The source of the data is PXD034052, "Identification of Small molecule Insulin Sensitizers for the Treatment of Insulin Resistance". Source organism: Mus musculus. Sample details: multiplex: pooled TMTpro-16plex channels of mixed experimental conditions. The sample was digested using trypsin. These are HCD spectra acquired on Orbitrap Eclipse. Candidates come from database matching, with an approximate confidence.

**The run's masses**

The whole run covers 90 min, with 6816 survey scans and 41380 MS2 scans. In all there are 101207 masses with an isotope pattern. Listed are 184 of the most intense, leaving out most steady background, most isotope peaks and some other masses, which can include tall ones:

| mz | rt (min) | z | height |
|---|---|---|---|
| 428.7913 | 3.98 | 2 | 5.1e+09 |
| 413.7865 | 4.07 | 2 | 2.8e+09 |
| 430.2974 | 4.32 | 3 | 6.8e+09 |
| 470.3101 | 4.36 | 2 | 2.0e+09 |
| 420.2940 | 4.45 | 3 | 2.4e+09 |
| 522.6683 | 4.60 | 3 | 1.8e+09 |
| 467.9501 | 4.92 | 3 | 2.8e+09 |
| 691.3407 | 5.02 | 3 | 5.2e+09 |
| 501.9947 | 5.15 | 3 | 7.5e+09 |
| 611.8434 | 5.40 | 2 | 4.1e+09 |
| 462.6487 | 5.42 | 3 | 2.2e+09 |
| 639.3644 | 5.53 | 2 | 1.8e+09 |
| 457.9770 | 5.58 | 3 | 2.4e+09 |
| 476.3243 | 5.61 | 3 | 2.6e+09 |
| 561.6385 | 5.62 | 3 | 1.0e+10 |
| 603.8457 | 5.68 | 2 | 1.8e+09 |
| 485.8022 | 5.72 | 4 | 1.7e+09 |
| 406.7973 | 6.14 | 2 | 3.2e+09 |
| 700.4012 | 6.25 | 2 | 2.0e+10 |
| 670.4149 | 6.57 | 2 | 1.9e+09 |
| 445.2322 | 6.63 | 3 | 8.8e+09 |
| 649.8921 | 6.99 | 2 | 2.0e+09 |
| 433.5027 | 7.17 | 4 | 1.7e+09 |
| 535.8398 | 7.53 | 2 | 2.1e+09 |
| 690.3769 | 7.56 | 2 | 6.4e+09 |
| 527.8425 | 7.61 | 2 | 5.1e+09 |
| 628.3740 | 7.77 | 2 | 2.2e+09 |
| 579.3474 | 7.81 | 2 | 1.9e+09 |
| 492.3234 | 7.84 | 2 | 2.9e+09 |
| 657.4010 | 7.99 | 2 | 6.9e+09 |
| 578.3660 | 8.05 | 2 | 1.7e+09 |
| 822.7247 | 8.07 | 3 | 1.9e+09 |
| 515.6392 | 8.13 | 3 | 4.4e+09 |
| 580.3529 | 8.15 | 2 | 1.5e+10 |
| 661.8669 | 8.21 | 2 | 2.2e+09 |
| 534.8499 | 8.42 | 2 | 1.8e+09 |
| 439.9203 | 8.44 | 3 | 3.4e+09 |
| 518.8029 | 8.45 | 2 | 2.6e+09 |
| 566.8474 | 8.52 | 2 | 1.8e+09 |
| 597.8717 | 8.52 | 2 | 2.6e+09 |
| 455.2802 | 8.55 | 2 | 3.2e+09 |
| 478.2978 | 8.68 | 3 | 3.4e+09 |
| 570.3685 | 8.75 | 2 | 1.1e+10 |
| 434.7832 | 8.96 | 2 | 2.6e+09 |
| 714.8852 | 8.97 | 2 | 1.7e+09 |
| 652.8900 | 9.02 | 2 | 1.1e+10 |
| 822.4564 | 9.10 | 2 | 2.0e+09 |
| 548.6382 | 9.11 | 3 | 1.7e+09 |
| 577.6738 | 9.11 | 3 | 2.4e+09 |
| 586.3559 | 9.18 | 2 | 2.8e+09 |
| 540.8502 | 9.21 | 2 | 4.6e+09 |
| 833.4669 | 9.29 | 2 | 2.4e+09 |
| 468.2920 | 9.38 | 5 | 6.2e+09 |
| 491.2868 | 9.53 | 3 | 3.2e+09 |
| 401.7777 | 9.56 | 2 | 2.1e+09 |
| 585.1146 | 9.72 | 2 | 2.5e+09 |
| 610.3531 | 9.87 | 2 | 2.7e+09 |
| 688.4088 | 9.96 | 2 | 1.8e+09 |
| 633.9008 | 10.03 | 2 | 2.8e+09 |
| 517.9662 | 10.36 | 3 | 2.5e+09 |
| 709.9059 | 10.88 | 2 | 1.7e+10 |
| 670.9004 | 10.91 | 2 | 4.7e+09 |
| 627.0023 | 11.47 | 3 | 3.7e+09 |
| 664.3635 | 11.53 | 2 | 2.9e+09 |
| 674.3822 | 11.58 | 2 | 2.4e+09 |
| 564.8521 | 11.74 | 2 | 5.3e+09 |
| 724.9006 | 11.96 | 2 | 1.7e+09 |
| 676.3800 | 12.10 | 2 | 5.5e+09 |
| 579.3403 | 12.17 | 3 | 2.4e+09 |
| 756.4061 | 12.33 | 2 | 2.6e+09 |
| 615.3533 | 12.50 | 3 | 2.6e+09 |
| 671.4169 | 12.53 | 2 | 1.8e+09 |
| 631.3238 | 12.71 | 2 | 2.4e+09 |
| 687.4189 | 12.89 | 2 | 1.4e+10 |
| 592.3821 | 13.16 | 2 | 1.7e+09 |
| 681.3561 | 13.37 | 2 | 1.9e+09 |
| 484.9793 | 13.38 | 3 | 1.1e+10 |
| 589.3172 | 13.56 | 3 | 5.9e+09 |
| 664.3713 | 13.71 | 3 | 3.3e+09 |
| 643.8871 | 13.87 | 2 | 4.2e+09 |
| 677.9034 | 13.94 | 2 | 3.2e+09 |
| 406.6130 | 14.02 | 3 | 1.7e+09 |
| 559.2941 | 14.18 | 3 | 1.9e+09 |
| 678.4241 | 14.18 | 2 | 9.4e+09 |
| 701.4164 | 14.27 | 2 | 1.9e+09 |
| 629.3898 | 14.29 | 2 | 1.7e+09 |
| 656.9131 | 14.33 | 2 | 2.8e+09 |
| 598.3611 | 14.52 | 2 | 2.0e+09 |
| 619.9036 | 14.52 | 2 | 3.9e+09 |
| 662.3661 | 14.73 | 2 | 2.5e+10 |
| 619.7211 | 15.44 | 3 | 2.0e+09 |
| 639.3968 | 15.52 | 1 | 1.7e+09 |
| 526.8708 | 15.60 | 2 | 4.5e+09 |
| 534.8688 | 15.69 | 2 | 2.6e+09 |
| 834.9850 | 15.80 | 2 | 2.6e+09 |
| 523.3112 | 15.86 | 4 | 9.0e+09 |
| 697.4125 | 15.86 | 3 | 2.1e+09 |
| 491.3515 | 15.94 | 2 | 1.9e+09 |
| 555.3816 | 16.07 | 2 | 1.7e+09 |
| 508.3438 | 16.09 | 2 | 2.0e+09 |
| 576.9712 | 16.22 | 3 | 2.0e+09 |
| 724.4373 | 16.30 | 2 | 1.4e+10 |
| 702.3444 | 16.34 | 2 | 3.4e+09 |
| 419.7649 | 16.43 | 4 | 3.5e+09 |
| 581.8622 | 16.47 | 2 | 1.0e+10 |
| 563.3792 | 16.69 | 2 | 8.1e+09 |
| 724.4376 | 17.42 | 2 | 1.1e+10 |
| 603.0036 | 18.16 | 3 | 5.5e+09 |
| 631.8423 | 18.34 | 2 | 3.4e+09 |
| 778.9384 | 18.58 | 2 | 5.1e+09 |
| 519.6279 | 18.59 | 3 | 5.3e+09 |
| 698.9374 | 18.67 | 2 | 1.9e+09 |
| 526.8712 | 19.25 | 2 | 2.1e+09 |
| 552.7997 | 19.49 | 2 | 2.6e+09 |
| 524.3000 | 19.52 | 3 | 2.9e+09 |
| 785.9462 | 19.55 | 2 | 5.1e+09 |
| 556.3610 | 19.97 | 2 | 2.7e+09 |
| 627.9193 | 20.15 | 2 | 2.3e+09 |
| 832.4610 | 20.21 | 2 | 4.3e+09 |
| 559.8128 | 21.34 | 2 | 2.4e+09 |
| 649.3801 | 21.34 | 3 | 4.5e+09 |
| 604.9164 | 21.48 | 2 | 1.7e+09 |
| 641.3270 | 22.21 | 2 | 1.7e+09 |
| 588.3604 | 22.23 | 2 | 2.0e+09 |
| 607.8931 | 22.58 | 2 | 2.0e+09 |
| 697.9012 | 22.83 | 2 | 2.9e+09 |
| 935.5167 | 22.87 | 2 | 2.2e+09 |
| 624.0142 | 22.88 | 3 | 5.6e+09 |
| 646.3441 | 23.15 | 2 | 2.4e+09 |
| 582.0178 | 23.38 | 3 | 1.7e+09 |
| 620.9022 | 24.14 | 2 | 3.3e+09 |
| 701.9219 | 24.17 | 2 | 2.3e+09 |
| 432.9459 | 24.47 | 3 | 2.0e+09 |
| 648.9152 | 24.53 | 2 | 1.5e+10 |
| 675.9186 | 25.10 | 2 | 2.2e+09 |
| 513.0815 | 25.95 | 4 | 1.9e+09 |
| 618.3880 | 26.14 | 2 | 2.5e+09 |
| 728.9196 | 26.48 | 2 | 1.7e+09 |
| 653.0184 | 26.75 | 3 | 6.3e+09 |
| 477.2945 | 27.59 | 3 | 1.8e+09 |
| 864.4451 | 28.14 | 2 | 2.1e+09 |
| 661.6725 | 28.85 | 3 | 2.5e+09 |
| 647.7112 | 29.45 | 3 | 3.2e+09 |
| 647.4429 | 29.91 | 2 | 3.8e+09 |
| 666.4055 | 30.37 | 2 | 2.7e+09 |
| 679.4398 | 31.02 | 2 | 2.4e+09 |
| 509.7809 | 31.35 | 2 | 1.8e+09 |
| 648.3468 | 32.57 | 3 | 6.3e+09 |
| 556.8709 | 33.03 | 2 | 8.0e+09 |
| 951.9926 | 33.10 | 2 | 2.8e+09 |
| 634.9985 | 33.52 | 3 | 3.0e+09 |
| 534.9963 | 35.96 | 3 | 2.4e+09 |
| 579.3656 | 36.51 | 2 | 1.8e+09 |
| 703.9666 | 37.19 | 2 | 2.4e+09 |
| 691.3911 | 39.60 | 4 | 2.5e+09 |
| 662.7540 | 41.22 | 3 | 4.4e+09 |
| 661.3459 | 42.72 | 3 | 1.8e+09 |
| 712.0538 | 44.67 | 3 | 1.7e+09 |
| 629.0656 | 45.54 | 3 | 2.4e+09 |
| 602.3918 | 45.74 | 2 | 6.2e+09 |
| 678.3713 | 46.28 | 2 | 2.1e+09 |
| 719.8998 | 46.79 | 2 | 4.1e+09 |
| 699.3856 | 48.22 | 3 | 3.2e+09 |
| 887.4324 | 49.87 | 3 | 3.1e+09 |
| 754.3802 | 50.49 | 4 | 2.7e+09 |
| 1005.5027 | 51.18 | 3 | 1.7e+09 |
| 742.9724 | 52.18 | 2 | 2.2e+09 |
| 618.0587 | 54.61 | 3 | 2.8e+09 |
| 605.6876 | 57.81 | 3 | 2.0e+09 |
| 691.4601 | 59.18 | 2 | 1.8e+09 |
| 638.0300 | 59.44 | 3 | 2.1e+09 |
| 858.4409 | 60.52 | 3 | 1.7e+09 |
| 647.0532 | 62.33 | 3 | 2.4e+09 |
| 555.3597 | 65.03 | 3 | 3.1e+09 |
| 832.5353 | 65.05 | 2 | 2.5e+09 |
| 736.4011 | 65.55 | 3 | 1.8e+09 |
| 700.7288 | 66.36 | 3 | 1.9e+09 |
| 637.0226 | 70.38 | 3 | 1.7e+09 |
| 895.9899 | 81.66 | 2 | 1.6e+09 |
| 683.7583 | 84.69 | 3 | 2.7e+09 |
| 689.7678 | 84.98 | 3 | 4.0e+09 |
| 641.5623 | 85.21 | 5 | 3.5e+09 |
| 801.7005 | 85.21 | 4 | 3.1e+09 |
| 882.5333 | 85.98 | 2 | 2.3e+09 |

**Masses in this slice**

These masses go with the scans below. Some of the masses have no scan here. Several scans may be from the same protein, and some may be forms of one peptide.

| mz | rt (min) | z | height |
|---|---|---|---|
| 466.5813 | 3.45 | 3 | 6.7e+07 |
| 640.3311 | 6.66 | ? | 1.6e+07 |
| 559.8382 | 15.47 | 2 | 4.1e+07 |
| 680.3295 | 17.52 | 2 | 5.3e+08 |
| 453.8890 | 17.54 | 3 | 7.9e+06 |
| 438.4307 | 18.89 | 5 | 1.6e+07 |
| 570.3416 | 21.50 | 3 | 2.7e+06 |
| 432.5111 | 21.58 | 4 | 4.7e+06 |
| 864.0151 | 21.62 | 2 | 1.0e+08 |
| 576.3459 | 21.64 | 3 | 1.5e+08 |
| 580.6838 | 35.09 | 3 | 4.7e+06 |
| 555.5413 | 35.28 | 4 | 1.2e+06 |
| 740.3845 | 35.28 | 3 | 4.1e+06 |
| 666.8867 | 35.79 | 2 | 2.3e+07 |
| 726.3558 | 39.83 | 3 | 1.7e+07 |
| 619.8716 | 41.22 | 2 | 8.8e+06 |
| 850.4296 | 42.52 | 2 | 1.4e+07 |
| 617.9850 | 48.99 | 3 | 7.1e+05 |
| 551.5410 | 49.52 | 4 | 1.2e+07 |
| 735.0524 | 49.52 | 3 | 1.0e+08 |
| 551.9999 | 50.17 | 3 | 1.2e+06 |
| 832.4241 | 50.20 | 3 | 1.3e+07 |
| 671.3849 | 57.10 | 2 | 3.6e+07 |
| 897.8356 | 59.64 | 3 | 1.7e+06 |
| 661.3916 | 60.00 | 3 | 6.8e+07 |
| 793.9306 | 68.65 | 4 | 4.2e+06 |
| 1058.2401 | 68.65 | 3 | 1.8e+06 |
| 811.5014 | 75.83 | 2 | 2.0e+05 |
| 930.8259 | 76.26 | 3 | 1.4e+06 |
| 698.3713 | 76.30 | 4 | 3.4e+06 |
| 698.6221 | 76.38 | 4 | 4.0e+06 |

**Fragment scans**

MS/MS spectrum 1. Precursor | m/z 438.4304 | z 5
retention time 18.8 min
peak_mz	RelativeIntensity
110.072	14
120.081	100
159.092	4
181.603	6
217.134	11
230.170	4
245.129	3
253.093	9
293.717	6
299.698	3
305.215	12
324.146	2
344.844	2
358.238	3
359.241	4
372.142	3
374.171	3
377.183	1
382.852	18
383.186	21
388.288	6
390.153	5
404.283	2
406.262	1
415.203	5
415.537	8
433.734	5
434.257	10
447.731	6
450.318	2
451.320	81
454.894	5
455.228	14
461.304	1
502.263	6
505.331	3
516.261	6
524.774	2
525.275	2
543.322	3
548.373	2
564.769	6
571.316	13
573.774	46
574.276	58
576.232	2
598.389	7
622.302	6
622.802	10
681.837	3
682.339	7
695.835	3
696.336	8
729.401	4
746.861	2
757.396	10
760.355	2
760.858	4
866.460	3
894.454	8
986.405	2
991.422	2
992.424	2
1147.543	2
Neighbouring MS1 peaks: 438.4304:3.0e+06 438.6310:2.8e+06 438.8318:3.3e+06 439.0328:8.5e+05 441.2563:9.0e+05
Call: (+304.21)-EHWHHDPFEAFK(+304.21) (confidence 0.99)
From: Aminoacylase-1 (Acy1, Q99JW2)
Peak identities: 451.320 y(1); 598.389 y(2); 299.698 y(2)(2+); 434.257 b(1); 571.316 b(2); 757.396 b(3); 894.454 b(4); 447.731 b(4)(2+); 516.261 b(5)(2+); 573.774 b(6)(2+); 382.852 b(6)(3+); 622.302 b(7)(2+); 415.203 b(7)(3+); 695.835 b(8)(2+); 760.355 b(9)(2+); 564.769 b(6)-18(2+); 406.262 a(1); 543.322 a(2); 729.401 a(3); 866.460 a(4); 217.134 int(PF-28); 245.129 int(PF); 253.093 int(HD); 324.146 int(HW); 374.171 int(PFE); 390.153 int(HHD); 576.232 int(WHHD); 110.072 imm H; 120.081 imm F; 159.092 imm W; 305.215 cleaved tag; 383.186 b(6)(3+) isotope; 415.537 b(7)(3+) isotope; 574.276 b(6)(2+) isotope

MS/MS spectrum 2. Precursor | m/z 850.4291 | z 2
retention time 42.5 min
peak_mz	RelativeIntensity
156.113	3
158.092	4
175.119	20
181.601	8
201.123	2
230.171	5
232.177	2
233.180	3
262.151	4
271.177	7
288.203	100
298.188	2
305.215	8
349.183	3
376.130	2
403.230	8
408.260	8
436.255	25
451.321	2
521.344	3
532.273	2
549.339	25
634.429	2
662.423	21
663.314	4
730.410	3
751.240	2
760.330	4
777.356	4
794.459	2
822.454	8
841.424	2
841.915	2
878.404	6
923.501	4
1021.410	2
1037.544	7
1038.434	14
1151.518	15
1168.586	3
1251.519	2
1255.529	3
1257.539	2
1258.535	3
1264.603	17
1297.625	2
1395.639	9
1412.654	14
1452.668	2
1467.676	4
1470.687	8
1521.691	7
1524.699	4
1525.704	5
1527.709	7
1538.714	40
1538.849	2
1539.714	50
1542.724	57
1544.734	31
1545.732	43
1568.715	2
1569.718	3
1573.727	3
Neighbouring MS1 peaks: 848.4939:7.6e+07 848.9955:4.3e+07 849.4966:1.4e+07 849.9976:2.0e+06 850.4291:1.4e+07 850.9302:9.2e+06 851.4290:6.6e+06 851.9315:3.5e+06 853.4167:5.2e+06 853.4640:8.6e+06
Call: (+304.21)-MLIC(+57.02)TNMEDLR (confidence 0.99)
From: Septin-10 (Septin10, Q8C650)
Peak identities: 175.119 y(1); 288.203 y(2); 403.230 y(3); 532.273 y(4); 663.314 y(5); 777.356 y(6); 878.404 y(7); 1038.434 y(8); 1151.518 y(9); 1264.603 y(10); 436.255 b(1); 549.339 b(2); 662.423 b(3); 822.454 b(4); 923.501 b(5); 1037.544 b(6); 1168.586 b(7); 1297.625 b(8); 1412.654 b(9); 158.092 y(1)-17; 271.177 y(2)-17; 760.330 y(6)-17; 1021.410 y(8)-17; 1395.639 b(9)-17; 408.260 a(1); 521.344 a(2); 634.429 a(3); 794.459 a(4); 841.424 precursor-18(2+); 841.915 precursor-17(2+); 376.130 int(C(+57.02)TN); 305.215 cleaved tag

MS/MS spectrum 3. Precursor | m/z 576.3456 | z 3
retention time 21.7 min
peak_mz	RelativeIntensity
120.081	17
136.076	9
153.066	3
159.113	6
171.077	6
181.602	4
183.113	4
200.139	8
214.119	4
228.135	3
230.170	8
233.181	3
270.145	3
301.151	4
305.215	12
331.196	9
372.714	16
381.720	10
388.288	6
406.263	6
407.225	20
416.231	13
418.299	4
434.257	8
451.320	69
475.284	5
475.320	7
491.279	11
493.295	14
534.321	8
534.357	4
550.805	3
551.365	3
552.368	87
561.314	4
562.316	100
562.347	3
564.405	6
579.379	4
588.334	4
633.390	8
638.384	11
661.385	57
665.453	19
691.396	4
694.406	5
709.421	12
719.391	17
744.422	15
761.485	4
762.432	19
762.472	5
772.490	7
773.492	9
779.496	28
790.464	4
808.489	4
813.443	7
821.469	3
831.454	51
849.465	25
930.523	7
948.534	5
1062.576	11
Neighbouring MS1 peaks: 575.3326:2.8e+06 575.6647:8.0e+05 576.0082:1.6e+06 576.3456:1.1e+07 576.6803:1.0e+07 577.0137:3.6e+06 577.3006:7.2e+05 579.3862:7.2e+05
Call: (+304.21)-EGAVTSVNLTK(+304.21) (confidence 0.99)
From: Aminoacylase-1 (Acy1, Q99JW2)
Peak identities: 451.320 y(1); 552.368 y(2); 665.453 y(3); 779.496 y(4); 434.257 b(1); 491.279 b(2); 562.316 b(3); 661.385 b(4); 762.432 b(5); 849.465 b(6); 948.534 b(7); 1062.576 b(8); 534.357 y(2)-18; 761.485 y(4)-18; 762.472 y(4)-17; 638.384 y(10)-18(2+); 744.422 b(5)-18; 831.454 b(6)-18; 930.523 b(7)-18; 406.263 a(1); 534.321 a(3); 633.390 a(4); 821.469 a(6); 200.139 int(NL-28); 214.119 int(VN); 228.135 int(NL); 301.151 int(SVN); 305.215 cleaved tag

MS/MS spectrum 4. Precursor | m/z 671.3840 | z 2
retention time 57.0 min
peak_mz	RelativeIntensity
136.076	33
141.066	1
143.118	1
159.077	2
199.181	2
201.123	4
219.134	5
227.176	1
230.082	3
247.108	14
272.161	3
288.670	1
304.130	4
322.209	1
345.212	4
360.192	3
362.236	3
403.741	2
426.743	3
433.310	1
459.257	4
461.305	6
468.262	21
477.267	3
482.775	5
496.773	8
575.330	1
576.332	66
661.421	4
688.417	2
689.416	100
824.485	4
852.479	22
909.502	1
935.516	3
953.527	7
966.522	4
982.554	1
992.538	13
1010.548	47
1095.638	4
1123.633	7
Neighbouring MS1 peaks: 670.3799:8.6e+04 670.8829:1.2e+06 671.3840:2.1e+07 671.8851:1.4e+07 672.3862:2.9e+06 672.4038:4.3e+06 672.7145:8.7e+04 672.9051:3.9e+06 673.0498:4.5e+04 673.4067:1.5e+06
Call: (+304.21)-GVDIYTGLLS (confidence 0.99)
From: Aminoacylase-1 (Acy1, Q99JW2)
Peak identities: 219.134 y(2); 362.236 b(1); 461.305 b(2); 576.332 b(3); 689.416 b(4); 852.479 b(5); 953.527 b(6); 1010.548 b(7); 1123.633 b(8); 201.123 y(2)-18; 935.516 b(6)-18; 992.538 b(7)-18; 433.310 a(2); 661.421 a(4); 824.485 a(5); 982.554 a(7); 1095.638 a(8); 141.066 int(TG-18); 159.077 int(TG); 199.181 int(LL-28); 227.176 int(LL); 272.161 int(TGL); 136.076 imm Y

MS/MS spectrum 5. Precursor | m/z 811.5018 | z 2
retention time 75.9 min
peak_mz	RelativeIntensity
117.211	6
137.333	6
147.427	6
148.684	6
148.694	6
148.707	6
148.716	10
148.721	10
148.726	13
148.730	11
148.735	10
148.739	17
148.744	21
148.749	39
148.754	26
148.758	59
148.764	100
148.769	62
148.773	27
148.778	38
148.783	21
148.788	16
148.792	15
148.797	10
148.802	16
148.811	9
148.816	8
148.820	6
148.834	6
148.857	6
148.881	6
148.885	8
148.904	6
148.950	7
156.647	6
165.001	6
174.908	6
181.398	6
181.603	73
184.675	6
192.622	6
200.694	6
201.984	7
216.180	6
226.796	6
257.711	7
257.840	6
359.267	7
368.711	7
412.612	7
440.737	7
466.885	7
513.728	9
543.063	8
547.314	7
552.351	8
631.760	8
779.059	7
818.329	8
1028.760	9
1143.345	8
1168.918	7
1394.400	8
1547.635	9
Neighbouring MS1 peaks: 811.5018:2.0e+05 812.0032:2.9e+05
Call: no peptide assigned

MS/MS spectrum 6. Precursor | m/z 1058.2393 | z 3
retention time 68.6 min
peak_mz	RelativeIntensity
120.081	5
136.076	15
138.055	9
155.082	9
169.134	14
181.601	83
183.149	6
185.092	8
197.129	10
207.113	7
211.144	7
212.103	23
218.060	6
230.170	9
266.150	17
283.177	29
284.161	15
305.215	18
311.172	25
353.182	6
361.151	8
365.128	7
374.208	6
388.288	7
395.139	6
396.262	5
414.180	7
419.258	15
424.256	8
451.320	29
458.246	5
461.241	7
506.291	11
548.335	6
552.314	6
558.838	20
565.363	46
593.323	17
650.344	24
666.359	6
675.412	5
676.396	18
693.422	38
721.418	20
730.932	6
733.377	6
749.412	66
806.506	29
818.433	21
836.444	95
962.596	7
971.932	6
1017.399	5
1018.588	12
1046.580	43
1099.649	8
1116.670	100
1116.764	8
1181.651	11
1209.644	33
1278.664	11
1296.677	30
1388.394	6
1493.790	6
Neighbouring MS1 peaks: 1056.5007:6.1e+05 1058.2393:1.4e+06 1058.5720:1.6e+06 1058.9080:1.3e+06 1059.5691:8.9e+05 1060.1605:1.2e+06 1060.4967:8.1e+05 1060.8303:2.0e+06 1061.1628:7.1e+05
Call: (+304.21)-NSSGVSPLYSPVSFC(+57.02)GIPGGVLQNK(+304.21) (confidence 0.99)
From: WD repeat-containing protein 11 (Wdr11, Q8K1X1)
Peak identities: 451.320 y(1); 565.363 y(2); 693.422 y(3); 806.506 y(4); 962.596 y(6); 1116.670 y(8); 558.838 y(8)(2+); 419.258 b(1); 506.291 b(2); 593.323 b(3); 650.344 b(4); 749.412 b(5); 836.444 b(6); 1046.580 b(8); 1209.644 b(9); 1296.677 b(10); 548.335 y(2)-17; 675.412 y(3)-18; 676.396 y(3)-17; 1099.649 y(8)-17; 818.433 b(6)-18; 1278.664 b(10)-18; 721.418 a(5); 1018.588 a(8); 1181.651 a(9); 155.082 int(PG); 169.134 int(PV-28); 183.149 int(PL-28); 185.092 int(SP); 197.129 int(PV); 211.144 int(PL); 212.103 int(PGG); 218.060 int(C(+57.02)G); 266.150 int(VSP-18); 284.161 int(VSP); 311.172 int(PGGV); 365.128 int(FC(+57.02)G); 374.208 int(PLY); 395.139 int(SFC(+57.02)); 424.256 int(PGGVL); 461.241 int(SPLY); 552.314 int(PGGVLQ); 120.081 imm F; 136.076 imm Y; 305.215 cleaved tag

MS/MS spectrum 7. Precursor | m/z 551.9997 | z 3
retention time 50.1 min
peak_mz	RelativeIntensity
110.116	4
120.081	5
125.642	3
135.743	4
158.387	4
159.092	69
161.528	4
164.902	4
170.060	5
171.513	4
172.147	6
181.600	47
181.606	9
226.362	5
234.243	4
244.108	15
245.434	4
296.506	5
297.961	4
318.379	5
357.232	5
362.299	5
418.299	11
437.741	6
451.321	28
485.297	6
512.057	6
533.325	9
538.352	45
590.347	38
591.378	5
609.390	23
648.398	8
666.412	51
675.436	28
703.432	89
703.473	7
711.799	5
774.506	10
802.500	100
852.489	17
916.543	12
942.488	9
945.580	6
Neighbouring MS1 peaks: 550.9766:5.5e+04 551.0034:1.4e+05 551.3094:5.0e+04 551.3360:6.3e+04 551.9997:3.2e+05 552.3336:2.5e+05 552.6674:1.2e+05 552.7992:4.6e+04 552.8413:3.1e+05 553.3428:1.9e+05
Call: (+304.21)-LDGLVWGASK(+304.21) (confidence 0.99)
From: Elongation factor 1-delta (Eef1d, P57776)
Peak identities: 451.321 y(1); 538.352 y(2); 609.390 y(3); 666.412 y(4); 852.489 y(5); 418.299 b(1); 533.325 b(2); 590.347 b(3); 703.432 b(4); 802.500 b(5); 591.378 y(3)-18; 648.398 y(4)-18; 675.436 a(4); 774.506 a(5); 244.108 int(WG); 159.092 imm W

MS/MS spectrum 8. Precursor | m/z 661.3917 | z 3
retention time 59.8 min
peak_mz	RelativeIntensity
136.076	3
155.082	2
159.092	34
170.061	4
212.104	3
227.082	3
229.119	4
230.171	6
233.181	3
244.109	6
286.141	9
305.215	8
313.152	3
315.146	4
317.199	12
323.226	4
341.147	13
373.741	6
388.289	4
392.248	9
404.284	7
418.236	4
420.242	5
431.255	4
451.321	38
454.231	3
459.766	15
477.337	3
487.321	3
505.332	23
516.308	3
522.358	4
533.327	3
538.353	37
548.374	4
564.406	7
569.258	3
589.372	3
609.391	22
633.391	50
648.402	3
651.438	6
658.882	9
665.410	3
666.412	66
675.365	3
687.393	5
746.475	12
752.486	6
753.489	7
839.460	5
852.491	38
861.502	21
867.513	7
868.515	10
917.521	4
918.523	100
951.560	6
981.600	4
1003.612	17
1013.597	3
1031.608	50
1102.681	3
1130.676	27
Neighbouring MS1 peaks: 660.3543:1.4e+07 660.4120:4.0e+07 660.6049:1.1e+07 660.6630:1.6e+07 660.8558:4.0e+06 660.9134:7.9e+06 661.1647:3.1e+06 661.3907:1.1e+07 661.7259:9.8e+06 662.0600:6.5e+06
Against scan 7, the neutral mass is about 328.18 Da heavier. The peaks in common include scan 7's y(1), y(2), y(3), y(4) and y(5). Shifted by that mass: that scan's b(1) to 746.475 (b(4) here), b(2) to 861.502 (b(5) here), b(3) to 918.523 (b(6) here), b(4) to 1031.608 (b(7) here), b(5) to 1130.676 (b(8) here).
Call: (+304.21)-SIQLDGLVWGASK(+304.21) (confidence 0.99)
From: Elongation factor 1-delta (Eef1d, P57776)
Peak identities: 451.321 y(1); 538.353 y(2); 609.391 y(3); 666.412 y(4); 852.491 y(5); 951.560 y(6); 392.248 b(1); 505.332 b(2); 633.391 b(3); 746.475 b(4); 861.502 b(5); 918.523 b(6); 1031.608 b(7); 1130.676 b(8); 648.402 y(4)-18; 418.236 y(5)-17(2+); 487.321 b(2)-18; 1013.597 b(7)-18; 477.337 a(2); 1003.612 a(7); 1102.681 a(8); 229.119 int(LD); 244.109 int(WG); 286.141 int(LDG); 315.146 int(WGA); 159.092 imm W; 305.215 cleaved tag

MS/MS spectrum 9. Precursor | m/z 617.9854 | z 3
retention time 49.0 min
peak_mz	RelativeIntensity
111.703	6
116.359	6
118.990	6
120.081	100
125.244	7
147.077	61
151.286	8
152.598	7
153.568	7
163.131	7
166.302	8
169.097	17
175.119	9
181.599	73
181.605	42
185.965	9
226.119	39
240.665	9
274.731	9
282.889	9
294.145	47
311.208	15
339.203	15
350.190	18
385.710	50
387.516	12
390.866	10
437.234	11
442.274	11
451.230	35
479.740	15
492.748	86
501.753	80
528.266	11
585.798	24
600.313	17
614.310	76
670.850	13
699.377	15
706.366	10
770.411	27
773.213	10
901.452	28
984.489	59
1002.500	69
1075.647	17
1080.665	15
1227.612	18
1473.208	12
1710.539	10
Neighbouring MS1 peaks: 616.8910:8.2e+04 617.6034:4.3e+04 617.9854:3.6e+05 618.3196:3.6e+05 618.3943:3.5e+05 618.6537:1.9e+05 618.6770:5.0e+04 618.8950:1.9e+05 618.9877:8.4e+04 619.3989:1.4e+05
Call: (+304.21)-HQEAMTPAGLAFFQ (confidence 0.99)
From: Large ribosomal subunit protein mL38 (Mrpl38, Q8K2M0)
Peak identities: 147.077 y(1); 294.145 y(2); 442.274 b(1); 699.377 b(3); 350.190 b(3)(2+); 770.411 b(4); 385.710 b(4)(2+); 901.452 b(5); 451.230 b(5)(2+); 1002.500 b(6); 501.753 b(6)(2+); 585.798 b(8)(2+); 1227.612 b(9); 614.310 b(9)(2+); 670.850 b(10)(2+); 706.366 b(11)(2+); 984.489 b(6)-18; 492.748 b(6)-18(2+); 169.097 int(PA); 226.119 int(PAG); 339.203 int(PAGL); 120.081 imm F

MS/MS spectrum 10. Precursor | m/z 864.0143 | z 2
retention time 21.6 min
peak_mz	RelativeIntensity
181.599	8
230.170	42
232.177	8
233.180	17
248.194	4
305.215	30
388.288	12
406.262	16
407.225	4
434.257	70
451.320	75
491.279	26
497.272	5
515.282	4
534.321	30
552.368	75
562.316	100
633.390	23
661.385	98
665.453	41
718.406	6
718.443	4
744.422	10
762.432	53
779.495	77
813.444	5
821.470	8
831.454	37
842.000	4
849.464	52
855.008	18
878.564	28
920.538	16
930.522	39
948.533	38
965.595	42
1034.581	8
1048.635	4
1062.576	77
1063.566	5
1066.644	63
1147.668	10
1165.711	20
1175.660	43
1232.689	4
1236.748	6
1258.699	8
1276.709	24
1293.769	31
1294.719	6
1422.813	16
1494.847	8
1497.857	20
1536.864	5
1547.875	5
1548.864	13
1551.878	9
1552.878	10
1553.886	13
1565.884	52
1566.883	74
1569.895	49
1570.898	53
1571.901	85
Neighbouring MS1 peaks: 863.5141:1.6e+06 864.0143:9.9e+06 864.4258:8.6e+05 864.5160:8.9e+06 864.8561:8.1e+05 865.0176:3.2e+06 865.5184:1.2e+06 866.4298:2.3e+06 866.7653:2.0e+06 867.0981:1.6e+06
Same neutral mass as scan 3, in a different charge state and at about the same time. Shared peaks include that scan's b(5), b(6), b(7), b(8), y(1), y(2), y(3) and y(4).
Call: (+304.21)-EGAVTSVNLTK(+304.21) (confidence 0.99)
From: Aminoacylase-1 (Acy1, Q99JW2)
Peak identities: 451.320 y(1); 552.368 y(2); 665.453 y(3); 779.495 y(4); 878.564 y(5); 965.595 y(6); 1066.644 y(7); 1165.711 y(8); 1236.748 y(9); 1293.769 y(10); 434.257 b(1); 491.279 b(2); 562.316 b(3); 661.385 b(4); 762.432 b(5); 849.464 b(6); 948.533 b(7); 1062.576 b(8); 1175.660 b(9); 1276.709 b(10); 1048.635 y(7)-18; 744.422 b(5)-18; 831.454 b(6)-18; 930.522 b(7)-18; 1258.699 b(10)-18; 406.262 a(1); 534.321 a(3); 633.390 a(4); 821.470 a(6); 920.538 a(7); 1034.581 a(8); 1147.668 a(9); 855.008 precursor-18(2+); 305.215 cleaved tag

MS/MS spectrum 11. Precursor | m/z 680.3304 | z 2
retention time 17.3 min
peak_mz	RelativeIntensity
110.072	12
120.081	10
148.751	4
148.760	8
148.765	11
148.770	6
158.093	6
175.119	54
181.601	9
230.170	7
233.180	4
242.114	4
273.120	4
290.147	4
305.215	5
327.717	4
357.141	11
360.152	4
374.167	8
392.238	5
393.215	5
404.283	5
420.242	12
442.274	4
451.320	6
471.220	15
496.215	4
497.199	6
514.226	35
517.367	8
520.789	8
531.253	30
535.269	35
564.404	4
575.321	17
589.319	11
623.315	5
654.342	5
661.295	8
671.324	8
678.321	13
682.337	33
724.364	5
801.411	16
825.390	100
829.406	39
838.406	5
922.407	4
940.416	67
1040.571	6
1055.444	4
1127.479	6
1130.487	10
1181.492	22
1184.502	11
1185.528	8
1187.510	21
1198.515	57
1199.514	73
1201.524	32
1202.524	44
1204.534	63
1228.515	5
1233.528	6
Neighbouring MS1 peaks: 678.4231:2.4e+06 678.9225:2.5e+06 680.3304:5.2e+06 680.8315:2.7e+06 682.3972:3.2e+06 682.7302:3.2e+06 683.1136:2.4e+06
Call: (+304.21)-DDFFPGSDR (confidence 0.99)
From: PRA1 family protein 3 (Arl6ip5, Q8R5J9)
Peak identities: 175.119 y(1); 290.147 y(2); 531.253 y(5); 678.321 y(6); 825.390 y(7); 940.416 y(8); 420.242 b(1); 535.269 b(2); 682.337 b(3); 829.406 b(4); 158.093 y(1)-17; 273.120 y(2)-17; 360.152 y(3)-17; 514.226 y(5)-17; 661.295 y(6)-17; 922.407 y(8)-18; 654.342 a(3); 801.411 a(4); 671.324 precursor-18(2+); 242.114 int(PGS); 357.141 int(PGSD); 120.081 imm F; 305.215 cleaved tag

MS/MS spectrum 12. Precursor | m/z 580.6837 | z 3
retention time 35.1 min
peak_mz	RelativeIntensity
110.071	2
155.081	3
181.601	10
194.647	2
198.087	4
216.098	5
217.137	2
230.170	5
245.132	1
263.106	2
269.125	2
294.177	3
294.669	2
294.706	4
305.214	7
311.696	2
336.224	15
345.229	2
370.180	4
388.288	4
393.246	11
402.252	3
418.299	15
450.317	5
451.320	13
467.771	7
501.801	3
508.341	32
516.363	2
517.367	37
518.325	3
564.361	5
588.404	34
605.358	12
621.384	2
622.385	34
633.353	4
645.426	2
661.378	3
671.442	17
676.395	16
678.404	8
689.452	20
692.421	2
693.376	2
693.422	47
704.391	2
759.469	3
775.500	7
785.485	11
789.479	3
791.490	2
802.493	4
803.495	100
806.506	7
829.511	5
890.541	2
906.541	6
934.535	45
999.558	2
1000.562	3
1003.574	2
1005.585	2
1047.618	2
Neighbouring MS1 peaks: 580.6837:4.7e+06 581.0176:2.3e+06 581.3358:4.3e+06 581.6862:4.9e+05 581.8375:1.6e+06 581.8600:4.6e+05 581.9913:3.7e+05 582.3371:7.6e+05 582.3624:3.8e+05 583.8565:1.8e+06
Call: (+304.21)-LVATNMIANGK(+304.21) (confidence 0.99)
From: WD repeat-containing protein 11 (Wdr11, Q8K1X1)
Peak identities: 451.320 y(1); 508.341 y(2); 622.385 y(3); 311.696 y(3)(2+); 693.422 y(4); 806.506 y(5); 418.299 b(1); 517.367 b(2); 588.404 b(3); 689.452 b(4); 803.495 b(5); 934.535 b(6); 1047.618 b(7); 605.358 y(3)-17; 676.395 y(4)-17; 789.479 y(5)-17; 671.442 b(4)-18; 785.485 b(5)-18; 775.500 a(5); 906.541 a(6); 198.087 int(TN-18); 216.098 int(TN); 217.137 int(MI-28); 245.132 int(MI); 305.214 cleaved tag

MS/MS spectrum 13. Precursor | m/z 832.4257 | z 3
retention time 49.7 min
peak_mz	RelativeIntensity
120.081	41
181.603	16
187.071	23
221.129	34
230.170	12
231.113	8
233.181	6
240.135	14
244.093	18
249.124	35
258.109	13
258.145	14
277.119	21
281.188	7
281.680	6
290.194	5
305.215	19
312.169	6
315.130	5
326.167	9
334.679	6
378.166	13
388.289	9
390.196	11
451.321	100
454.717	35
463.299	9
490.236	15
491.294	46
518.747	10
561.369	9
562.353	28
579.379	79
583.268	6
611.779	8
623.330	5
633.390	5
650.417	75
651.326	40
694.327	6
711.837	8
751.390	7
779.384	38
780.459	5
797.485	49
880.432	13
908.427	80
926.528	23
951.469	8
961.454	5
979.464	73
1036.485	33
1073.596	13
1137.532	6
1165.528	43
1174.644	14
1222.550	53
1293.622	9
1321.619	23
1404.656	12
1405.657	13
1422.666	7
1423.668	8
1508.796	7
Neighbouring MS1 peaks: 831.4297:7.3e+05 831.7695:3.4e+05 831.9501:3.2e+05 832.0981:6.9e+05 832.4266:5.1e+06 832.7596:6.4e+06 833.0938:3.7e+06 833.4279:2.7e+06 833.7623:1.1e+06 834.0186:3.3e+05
Call: (+304.21)-WC(+57.02)QEAGEGVTFEFAQK(+304.21) (confidence 0.99)
From: Aminoacylase-1 (Acy1, Q99JW2)
Peak identities: 451.321 y(1); 579.379 y(2); 290.194 y(2)(2+); 650.417 y(3); 797.485 y(4); 926.528 y(5); 1073.596 y(6); 1174.644 y(7); 491.294 b(1); 651.326 b(2); 779.384 b(3); 908.427 b(4); 979.464 b(5); 1036.485 b(6); 1165.528 b(7); 1222.550 b(8); 1321.619 b(9); 1422.666 b(10); 561.369 y(2)-18; 562.353 y(2)-17; 281.680 y(2)-17(2+); 633.390 y(3)-17; 780.459 y(4)-17; 961.454 b(5)-18; 1404.656 b(10)-18; 463.299 a(1); 623.330 a(2); 751.390 a(3); 880.432 a(4); 951.469 a(5); 1137.532 a(7); 1293.622 a(9); 187.071 int(GE); 221.129 int(TF-28); 231.113 int(TF-18); 240.135 int(GVT-18); 244.093 int(GEG); 249.124 int(TF); 258.109 int(QE); 258.145 int(GVT); 277.119 int(FE); 315.130 int(AGEG); 378.166 int(TFE); 120.081 imm F; 305.215 cleaved tag; 1405.657 b(10)-18 isotope; 1423.668 b(10) isotope

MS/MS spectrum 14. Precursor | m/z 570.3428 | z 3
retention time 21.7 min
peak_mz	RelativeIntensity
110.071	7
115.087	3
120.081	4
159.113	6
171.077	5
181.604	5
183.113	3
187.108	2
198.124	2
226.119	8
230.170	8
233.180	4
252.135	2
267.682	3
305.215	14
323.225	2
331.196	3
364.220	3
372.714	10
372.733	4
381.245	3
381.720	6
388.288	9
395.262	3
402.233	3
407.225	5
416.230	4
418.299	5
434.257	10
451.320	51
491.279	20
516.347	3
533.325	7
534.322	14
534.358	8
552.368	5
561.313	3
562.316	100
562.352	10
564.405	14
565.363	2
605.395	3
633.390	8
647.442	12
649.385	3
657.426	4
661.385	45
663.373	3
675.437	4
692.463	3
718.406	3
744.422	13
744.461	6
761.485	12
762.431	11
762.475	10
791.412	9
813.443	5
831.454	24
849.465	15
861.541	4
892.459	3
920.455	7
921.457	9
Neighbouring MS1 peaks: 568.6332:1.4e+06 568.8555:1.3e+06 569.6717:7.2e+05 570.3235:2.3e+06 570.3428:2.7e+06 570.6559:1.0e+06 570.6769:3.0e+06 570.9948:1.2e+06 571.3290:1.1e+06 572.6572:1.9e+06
Against scan 10, the neutral mass is about 18.01 Da lighter. Shared peaks include that scan's b(1), b(2), b(3), b(4), b(5), b(6) and y(1). Shifted by that mass: that scan's y(2) to 534.358, y(3) to 647.442, y(4) to 761.485.
Call: (+304.21)-EGAVTSVNLT(-18.01)K(+304.21) (confidence 0.90)
From: Aminoacylase-1 (Acy1, Q99JW2)
Peak identities: 451.320 y(1); 534.358 y(2); 267.682 y(2)(2+); 647.442 y(3); 761.485 y(4); 381.245 y(4)(2+); 434.257 b(1); 491.279 b(2); 562.316 b(3); 661.385 b(4); 762.431 b(5); 849.465 b(6); 516.347 y(2)-18; 744.461 y(4)-17; 372.733 y(4)-17(2+); 744.422 b(5)-18; 831.454 b(6)-18; 534.322 a(3); 633.390 a(4); 159.113 int(SV-28); 187.108 int(SV); 305.215 cleaved tag

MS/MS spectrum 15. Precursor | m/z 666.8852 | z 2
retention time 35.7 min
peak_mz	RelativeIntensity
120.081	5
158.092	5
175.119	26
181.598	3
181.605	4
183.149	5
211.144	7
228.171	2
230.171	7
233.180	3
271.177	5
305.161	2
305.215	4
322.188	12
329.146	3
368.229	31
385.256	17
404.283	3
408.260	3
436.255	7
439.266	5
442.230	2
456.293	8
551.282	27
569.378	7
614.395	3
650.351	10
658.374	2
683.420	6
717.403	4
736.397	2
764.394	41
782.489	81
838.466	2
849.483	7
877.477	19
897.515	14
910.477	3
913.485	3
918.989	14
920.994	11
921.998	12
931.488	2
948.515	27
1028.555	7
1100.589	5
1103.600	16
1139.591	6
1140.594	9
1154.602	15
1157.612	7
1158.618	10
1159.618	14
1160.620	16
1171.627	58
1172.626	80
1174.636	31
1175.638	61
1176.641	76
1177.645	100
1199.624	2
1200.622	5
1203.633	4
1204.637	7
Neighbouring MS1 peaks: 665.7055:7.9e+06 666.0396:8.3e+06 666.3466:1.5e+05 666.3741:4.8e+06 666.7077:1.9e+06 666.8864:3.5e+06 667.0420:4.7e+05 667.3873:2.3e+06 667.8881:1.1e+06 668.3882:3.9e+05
Call: (+304.21)-MDVNLAPLR (confidence 0.99)
From: PRA1 family protein 3 (Arl6ip5, Q8R5J9)
Peak identities: 175.119 y(1); 385.256 y(3); 456.293 y(4); 569.378 y(5); 683.420 y(6); 782.489 y(7); 897.515 y(8); 436.255 b(1); 551.282 b(2); 650.351 b(3); 764.394 b(4); 877.477 b(5); 948.515 b(6); 158.092 y(1)-17; 271.177 y(2)-17; 368.229 y(3)-17; 439.266 y(4)-17; 931.488 b(6)-17; 408.260 a(1); 736.397 a(4); 849.483 a(5); 658.374 precursor-17(2+); 329.146 int(DVN); 442.230 int(DVNL); 305.215 cleaved tag

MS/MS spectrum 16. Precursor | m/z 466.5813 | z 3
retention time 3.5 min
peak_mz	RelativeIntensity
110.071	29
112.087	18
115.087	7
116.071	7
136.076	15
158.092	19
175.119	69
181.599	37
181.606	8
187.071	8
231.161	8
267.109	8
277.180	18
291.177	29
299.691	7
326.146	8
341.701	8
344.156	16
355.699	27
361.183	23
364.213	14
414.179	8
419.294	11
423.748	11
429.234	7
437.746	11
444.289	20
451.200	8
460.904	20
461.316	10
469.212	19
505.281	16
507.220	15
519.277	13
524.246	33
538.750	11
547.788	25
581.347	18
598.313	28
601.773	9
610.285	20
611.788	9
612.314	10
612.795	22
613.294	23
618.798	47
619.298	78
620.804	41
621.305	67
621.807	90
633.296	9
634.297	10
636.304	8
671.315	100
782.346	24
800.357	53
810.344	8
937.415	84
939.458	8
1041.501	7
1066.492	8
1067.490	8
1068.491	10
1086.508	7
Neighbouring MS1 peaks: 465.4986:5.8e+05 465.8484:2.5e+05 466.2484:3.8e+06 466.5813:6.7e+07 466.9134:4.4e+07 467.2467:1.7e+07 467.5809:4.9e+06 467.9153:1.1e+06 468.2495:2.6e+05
Call: (+304.21)-RHEFYGER (confidence 0.99)
From: Septin-10 (Septin10, Q8C650)
Peak identities: 175.119 y(1); 361.183 y(3); 524.246 y(4); 671.315 y(5); 800.357 y(6); 937.415 y(7); 469.212 y(7)(2+); 461.316 b(1); 231.161 b(1)(2+); 299.691 b(2)(2+); 364.213 b(3)(2+); 437.746 b(4)(2+); 519.277 b(5)(2+); 547.788 b(6)(2+); 612.314 b(7)(2+); 158.092 y(1)-17; 344.156 y(3)-17; 507.220 y(4)-17; 782.346 y(6)-18; 581.347 b(2)-17; 291.177 b(2)-17(2+); 355.699 b(3)-17(2+); 429.234 b(4)-17(2+); 460.904 precursor-17(3+); 187.071 int(GE); 267.109 int(HE); 414.179 int(HEF); 110.071 imm H; 112.087 imm R-17; 136.076 imm Y

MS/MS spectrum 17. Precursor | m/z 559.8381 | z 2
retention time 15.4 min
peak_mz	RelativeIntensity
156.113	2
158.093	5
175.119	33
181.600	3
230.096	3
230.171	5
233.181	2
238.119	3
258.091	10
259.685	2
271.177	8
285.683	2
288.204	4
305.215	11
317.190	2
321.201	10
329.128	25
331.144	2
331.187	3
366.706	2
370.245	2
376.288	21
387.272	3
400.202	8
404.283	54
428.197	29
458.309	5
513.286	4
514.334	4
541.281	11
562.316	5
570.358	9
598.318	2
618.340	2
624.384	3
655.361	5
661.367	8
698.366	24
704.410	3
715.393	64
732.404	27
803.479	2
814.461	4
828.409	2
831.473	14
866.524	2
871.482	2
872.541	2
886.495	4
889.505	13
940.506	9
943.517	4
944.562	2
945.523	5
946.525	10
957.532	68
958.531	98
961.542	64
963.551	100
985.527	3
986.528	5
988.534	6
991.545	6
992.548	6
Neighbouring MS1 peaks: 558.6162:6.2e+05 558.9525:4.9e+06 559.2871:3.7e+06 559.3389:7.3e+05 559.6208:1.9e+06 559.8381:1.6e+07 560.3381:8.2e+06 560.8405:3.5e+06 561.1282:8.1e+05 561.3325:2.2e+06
Call: (+304.21)-VPC(+57.02)AVLR (confidence 0.99)
From: Protein THEM6 (Them6, Q80ZW2)
Peak identities: 175.119 y(1); 288.204 y(2); 387.272 y(3); 458.309 y(4); 618.340 y(5); 715.393 y(6); 404.283 b(1); 661.367 b(3); 732.404 b(4); 831.473 b(5); 944.562 b(6); 158.093 y(1)-17; 271.177 y(2)-17; 370.245 y(3)-17; 698.366 y(6)-17; 376.288 a(1); 704.410 a(4); 803.479 a(5); 329.128 int(PC(+57.02)A); 331.144 int(C(+57.02)AV); 428.197 int(PC(+57.02)AV); 541.281 int(PC(+57.02)AVL); 305.215 cleaved tag

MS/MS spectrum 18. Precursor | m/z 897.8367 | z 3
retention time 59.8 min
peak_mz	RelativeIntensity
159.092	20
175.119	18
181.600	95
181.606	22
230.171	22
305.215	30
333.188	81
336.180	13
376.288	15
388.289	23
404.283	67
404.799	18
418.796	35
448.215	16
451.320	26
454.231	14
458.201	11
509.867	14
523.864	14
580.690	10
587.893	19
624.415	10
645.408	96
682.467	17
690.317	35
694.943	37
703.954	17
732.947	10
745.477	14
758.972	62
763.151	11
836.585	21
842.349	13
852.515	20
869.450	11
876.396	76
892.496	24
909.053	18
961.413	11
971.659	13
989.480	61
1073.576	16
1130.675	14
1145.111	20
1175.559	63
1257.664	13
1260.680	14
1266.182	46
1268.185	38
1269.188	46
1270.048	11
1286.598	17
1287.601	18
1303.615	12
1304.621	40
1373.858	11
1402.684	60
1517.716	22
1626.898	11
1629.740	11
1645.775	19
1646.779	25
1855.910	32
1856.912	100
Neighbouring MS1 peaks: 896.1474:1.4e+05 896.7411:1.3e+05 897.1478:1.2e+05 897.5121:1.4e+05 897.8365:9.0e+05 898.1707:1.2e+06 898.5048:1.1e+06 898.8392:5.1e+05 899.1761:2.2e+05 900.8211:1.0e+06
Call: (+304.21)-VK(+304.21)PIQDVQWLWNQDASR (confidence 0.99)
From: WD repeat-containing protein 11 (Wdr11, Q8K1X1)
Peak identities: 175.119 y(1); 333.188 y(3); 448.215 y(4); 690.317 y(6); 876.396 y(7); 989.480 y(8); 1175.559 y(9); 1303.615 y(10); 1402.684 y(11); 1517.716 y(12); 1645.775 y(13); 1855.910 y(15); 404.283 b(1); 836.585 b(2); 418.796 b(2)(2+); 523.864 b(4)(2+); 587.893 b(5)(2+); 645.408 b(6)(2+); 694.943 b(7)(2+); 758.972 b(8)(2+); 1286.598 y(10)-17; 376.288 a(1); 454.231 int(PIQD); 159.092 imm W; 305.215 cleaved tag; 1287.601 y(10)-17 isotope; 1646.779 y(13) isotope

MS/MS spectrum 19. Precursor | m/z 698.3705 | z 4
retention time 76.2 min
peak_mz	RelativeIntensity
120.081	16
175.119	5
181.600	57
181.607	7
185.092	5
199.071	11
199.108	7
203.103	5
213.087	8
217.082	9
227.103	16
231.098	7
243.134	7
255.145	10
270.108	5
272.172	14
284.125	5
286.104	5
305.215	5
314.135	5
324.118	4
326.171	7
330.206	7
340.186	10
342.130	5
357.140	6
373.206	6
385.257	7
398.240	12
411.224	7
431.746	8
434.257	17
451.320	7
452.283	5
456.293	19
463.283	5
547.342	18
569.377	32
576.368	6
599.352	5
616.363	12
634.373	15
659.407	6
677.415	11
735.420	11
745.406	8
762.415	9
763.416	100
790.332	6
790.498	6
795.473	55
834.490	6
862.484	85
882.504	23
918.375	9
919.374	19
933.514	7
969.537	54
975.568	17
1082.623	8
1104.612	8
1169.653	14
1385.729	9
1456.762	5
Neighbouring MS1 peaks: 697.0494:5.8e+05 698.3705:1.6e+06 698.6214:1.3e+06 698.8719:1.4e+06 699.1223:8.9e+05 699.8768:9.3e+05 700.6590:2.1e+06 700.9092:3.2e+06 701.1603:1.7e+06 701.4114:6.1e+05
Call: (+304.21)-ELSEVLETEASESISSPELALPR (confidence 0.99)
From: Cell division cycle-associated protein 3 (Cdca3, Q99M54)
Peak identities: 175.119 y(1); 272.172 y(2); 385.257 y(3); 456.293 y(4); 569.377 y(5); 795.473 y(7); 398.240 y(7)(2+); 882.504 y(8); 969.537 y(9); 1082.623 y(10); 1169.653 y(11); 1385.729 y(13); 1456.762 y(14); 434.257 b(1); 547.342 b(2); 634.373 b(3); 763.416 b(4); 862.484 b(5); 975.568 b(6); 1104.612 b(7); 255.145 y(2)-17; 616.363 b(3)-18; 745.406 b(4)-18; 735.420 a(4); 834.490 a(5); 185.092 int(SP); 199.071 int(SE-18); 199.108 int(PE-28); 203.103 int(ET-28); 213.087 int(ET-18); 217.082 int(SE); 227.103 int(PE); 231.098 int(ET); 243.134 int(LE); 314.135 int(SPE); 340.186 int(PEL); 411.224 int(PELA); 305.215 cleaved tag

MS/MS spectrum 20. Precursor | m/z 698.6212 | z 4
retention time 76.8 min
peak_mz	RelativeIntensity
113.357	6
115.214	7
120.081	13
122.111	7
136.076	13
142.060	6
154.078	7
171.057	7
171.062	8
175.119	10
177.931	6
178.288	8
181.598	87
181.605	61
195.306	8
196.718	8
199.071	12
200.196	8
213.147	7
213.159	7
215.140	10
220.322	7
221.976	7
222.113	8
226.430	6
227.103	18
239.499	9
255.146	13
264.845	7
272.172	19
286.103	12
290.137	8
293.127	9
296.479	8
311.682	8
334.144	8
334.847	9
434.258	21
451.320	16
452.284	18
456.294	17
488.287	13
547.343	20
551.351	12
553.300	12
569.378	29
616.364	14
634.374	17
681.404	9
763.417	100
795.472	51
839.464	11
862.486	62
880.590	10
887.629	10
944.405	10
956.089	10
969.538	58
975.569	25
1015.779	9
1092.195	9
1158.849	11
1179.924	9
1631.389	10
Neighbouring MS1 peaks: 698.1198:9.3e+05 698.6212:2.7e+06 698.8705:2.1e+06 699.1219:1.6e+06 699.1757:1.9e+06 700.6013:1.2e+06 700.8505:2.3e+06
Call: (+304.21)-ELSEVLETEASESISSPELALPR as its M+1 isotope (confidence 0.99)
From: Cell division cycle-associated protein 3 (Cdca3, Q99M54)
Peak identities: 175.119 y(1); 272.172 y(2); 456.294 y(4); 569.378 y(5); 795.472 y(7); 969.538 y(9); 434.258 b(1); 547.343 b(2); 634.374 b(3); 763.417 b(4); 862.486 b(5); 975.569 b(6); 255.146 y(2)-17; 616.364 b(3)-18; 213.159 int(VL); 227.103 int(PE)

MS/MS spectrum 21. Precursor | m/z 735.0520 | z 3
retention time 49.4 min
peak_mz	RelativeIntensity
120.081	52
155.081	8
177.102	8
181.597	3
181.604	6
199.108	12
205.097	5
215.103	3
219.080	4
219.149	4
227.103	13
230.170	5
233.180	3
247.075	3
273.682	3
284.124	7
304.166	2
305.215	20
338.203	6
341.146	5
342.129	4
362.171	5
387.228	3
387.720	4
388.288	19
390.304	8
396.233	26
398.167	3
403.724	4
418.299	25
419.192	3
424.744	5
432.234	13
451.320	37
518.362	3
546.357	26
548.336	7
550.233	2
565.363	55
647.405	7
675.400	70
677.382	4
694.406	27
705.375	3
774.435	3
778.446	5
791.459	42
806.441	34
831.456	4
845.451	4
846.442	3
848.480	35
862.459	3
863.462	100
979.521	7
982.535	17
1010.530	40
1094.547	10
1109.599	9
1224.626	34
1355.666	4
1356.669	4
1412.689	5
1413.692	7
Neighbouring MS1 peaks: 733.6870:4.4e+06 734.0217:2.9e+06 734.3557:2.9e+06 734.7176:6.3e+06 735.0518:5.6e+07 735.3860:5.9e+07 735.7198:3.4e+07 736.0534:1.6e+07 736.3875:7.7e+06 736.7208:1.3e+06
Call: (+304.21)-LQEMGFVDMGPENK(+304.21) (confidence 0.99)
From: Septin-10 (Septin10, Q8C650)
Peak identities: 451.320 y(1); 565.363 y(2); 694.406 y(3); 791.459 y(4); 396.233 y(4)(2+); 848.480 y(5); 424.744 y(5)(2+); 979.521 y(6); 1094.547 y(7); 418.299 b(1); 546.357 b(2); 675.400 b(3); 806.441 b(4); 863.462 b(5); 1010.530 b(6); 1109.599 b(7); 1224.626 b(8); 1355.666 b(9); 1412.689 b(10); 548.336 y(2)-17; 677.382 y(3)-17; 774.435 y(4)-17; 387.228 y(4)-18(2+); 387.720 y(4)-17(2+); 831.456 y(5)-17; 845.451 b(5)-18; 846.442 b(5)-17; 390.304 a(1); 518.362 a(2); 647.405 a(3); 778.446 a(4); 982.535 a(6); 155.081 int(GP); 177.102 int(GF-28); 199.108 int(PE-28); 205.097 int(GF); 215.103 int(VD); 219.080 int(DM-28); 227.103 int(PE); 247.075 int(DM); 284.124 int(GPE); 304.166 int(GFV); 341.146 int(PEN); 362.171 int(FVD); 398.167 int(GPEN); 419.192 int(GFVD); 120.081 imm F; 305.215 cleaved tag; 1356.669 b(9) isotope; 1413.692 b(10) isotope

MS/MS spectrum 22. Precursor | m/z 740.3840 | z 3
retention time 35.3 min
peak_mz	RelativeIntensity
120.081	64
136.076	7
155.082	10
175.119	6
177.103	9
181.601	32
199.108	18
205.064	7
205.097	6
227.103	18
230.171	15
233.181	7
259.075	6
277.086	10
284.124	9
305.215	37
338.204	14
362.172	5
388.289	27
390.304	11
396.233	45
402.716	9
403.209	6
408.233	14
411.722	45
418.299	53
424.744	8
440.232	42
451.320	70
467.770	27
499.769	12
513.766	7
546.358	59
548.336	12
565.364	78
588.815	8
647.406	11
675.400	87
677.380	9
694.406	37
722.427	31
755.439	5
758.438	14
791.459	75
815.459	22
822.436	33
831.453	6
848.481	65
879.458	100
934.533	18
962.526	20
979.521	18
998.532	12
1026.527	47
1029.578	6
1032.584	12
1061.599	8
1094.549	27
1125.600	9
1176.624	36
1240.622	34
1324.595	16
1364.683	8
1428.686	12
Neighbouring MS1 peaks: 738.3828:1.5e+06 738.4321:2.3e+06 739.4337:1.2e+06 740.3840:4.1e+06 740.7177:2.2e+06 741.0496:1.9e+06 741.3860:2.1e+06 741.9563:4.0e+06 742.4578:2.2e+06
Relative to scan 21, this peptide measures about 16.00 Da heavier. Recurring here: that scan's y(2), y(3), y(4), y(4)(2+), y(5), y(5)(2+), y(6) and y(7). Moved by the same mass: that scan's b(4) to 822.436, b(5) to 879.458, b(6) to 1026.527, b(7) to 1125.600, b(8) to 1240.622.
Call: (+304.21)-LQEM(+15.99)GFVDMGPENK(+304.21) (confidence 0.99)
From: Septin-10 (Septin10, Q8C650)
Peak identities: 451.320 y(1); 565.364 y(2); 694.406 y(3); 791.459 y(4); 396.233 y(4)(2+); 848.481 y(5); 424.744 y(5)(2+); 979.521 y(6); 1094.549 y(7); 418.299 b(1); 546.358 b(2); 675.400 b(3); 822.436 b(4); 879.458 b(5); 1026.527 b(6); 1125.600 b(7); 1240.622 b(8); 1428.686 b(10); 548.336 y(2)-17; 677.380 y(3)-17; 831.453 y(5)-17; 758.438 b(4)-64; 815.459 b(5)-64; 962.526 b(6)-64; 1061.599 b(7)-64; 1176.624 b(8)-64; 1364.683 b(10)-64; 390.304 a(1); 647.406 a(3); 998.532 a(6); 155.082 int(GP); 177.103 int(GF-28); 199.108 int(PE-28); 205.064 int(M(+15.99)G); 205.097 int(GF); 227.103 int(PE); 259.075 int(EM(+15.99)-18); 277.086 int(EM(+15.99)); 284.124 int(GPE); 362.172 int(FVD); 120.081 imm F; 305.215 cleaved tag

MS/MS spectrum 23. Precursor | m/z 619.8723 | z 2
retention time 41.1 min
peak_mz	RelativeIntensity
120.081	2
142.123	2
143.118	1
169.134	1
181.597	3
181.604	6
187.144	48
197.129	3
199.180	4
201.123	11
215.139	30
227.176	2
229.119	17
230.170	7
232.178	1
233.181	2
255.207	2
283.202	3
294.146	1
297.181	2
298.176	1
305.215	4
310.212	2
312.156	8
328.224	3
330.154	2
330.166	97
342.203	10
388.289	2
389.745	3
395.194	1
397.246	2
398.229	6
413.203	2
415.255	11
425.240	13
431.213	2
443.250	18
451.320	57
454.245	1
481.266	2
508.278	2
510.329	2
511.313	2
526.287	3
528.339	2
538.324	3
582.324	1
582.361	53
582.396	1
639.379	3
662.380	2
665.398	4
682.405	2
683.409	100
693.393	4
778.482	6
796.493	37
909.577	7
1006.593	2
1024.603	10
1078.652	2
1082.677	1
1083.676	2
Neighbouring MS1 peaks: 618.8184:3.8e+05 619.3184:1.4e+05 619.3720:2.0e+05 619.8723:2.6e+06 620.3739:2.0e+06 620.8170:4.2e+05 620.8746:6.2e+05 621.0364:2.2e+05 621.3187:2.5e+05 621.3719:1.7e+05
Call: TLDLLTMK(+304.21) (confidence 0.99)
From: Septin-10 (Septin10, Q8C650)
Peak identities: 451.320 y(1); 582.361 y(2); 683.409 y(3); 796.493 y(4); 909.577 y(5); 1024.603 y(6); 215.139 b(2); 330.166 b(3); 443.250 b(4); 665.398 y(3)-18; 778.482 y(4)-18; 389.745 y(4)-18(2+); 1006.593 y(6)-18; 197.129 b(2)-18; 312.156 b(3)-18; 425.240 b(4)-18; 538.324 b(5)-18; 187.144 a(2); 415.255 a(4); 199.180 int(LL-28); 201.123 int(LD-28); 227.176 int(LL); 229.119 int(LD); 310.212 int(LLT-18); 328.224 int(LLT); 342.203 int(LDL); 305.215 cleaved tag

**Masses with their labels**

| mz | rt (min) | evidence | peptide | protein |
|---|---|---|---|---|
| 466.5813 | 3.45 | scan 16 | (+304.21)-RHEFYGER | Septin10 |
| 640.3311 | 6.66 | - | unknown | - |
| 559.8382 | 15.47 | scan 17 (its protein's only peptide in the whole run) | (+304.21)-VPC(+57.02)AVLR | Them6 (rests on one peptide) |
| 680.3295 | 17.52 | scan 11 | (+304.21)-DDFFPGSDR | Arl6ip5 |
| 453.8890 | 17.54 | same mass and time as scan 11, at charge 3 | (+304.21)-DDFFPGSDR | Arl6ip5 |
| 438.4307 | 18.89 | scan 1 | (+304.21)-EHWHHDPFEAFK(+304.21) | Acy1 |
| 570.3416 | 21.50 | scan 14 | (+304.21)-EGAVTSVNLT(-18.01)K(+304.21) | Acy1 |
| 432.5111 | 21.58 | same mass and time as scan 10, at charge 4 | (+304.21)-EGAVTSVNLTK(+304.21) | Acy1 |
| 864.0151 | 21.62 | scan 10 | (+304.21)-EGAVTSVNLTK(+304.21) | Acy1 |
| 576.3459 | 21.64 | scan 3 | (+304.21)-EGAVTSVNLTK(+304.21) | Acy1 |
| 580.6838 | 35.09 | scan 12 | (+304.21)-LVATNMIANGK(+304.21) | Wdr11 |
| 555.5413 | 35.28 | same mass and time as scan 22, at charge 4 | (+304.21)-LQEM(+15.99)GFVDMGPENK(+304.21) | Septin10 |
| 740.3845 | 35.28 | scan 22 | (+304.21)-LQEM(+15.99)GFVDMGPENK(+304.21) | Septin10 |
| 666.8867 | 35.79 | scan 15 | (+304.21)-MDVNLAPLR | Arl6ip5 |
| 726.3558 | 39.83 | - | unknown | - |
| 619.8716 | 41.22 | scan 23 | TLDLLTMK(+304.21) | Septin10 |
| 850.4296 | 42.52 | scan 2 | (+304.21)-MLIC(+57.02)TNMEDLR | Septin10 |
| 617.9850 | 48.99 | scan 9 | (+304.21)-HQEAMTPAGLAFFQ | Mrpl38 |
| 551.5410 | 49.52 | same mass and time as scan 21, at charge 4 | (+304.21)-LQEMGFVDMGPENK(+304.21) | Septin10 |
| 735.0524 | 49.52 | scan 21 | (+304.21)-LQEMGFVDMGPENK(+304.21) | Septin10 |
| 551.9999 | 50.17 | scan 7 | (+304.21)-LDGLVWGASK(+304.21) | Eef1d |
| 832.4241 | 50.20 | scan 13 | (+304.21)-WC(+57.02)QEAGEGVTFEFAQK(+304.21) | Acy1 |
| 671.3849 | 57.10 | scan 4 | (+304.21)-GVDIYTGLLS | Acy1 |
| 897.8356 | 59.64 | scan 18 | (+304.21)-VK(+304.21)PIQDVQWLWNQDASR | Wdr11 |
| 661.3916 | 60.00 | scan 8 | (+304.21)-SIQLDGLVWGASK(+304.21) | Eef1d |
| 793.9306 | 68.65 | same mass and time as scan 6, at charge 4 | (+304.21)-NSSGVSPLYSPVSFC(+57.02)GIPGGVLQNK(+304.21) | Wdr11 |
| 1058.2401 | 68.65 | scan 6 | (+304.21)-NSSGVSPLYSPVSFC(+57.02)GIPGGVLQNK(+304.21) | Wdr11 |
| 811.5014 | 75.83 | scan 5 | unknown | - |
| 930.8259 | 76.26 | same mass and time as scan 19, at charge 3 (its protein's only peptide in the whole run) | (+304.21)-ELSEVLETEASESISSPELALPR | Cdca3 (rests on one peptide) |
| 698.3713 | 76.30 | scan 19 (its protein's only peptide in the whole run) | (+304.21)-ELSEVLETEASESISSPELALPR | Cdca3 (rests on one peptide) |
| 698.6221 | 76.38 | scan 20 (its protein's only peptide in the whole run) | (+304.21)-ELSEVLETEASESISSPELALPR as its M+1 isotope | Cdca3 (rests on one peptide) |

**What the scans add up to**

- Scans 1, 3, 4, 10, 13 and 14: 4 peptides of Aminoacylase-1 (Acy1, Q99JW2). These scans cover residues 89-100, 245-255, 293-308 and 387-396 of its 408 residues.
- Scans 2, 16, 21, 22 and 23: 4 peptides of Septin-10 (Septin10, Q8C650). These scans cover residues 161-168, 274-284, 300-313 and 325-332 of its 452 residues.
- Scans 6, 12 and 18: 3 peptides of WD repeat-containing protein 11 (Wdr11, Q8K1X1). These scans cover residues 113-129, 396-420 and 1051-1061 of its 1223 residues.
- Scans 7 and 8: 2 peptides of Elongation factor 1-delta (Eef1d, P57776). These scans cover residues 220-232 of its 281 residues.
- Scans 11 and 15: 2 peptides of PRA1 family protein 3 (Arl6ip5, Q8R5J9). These scans cover residues 1-9 and 12-20 of its 188 residues.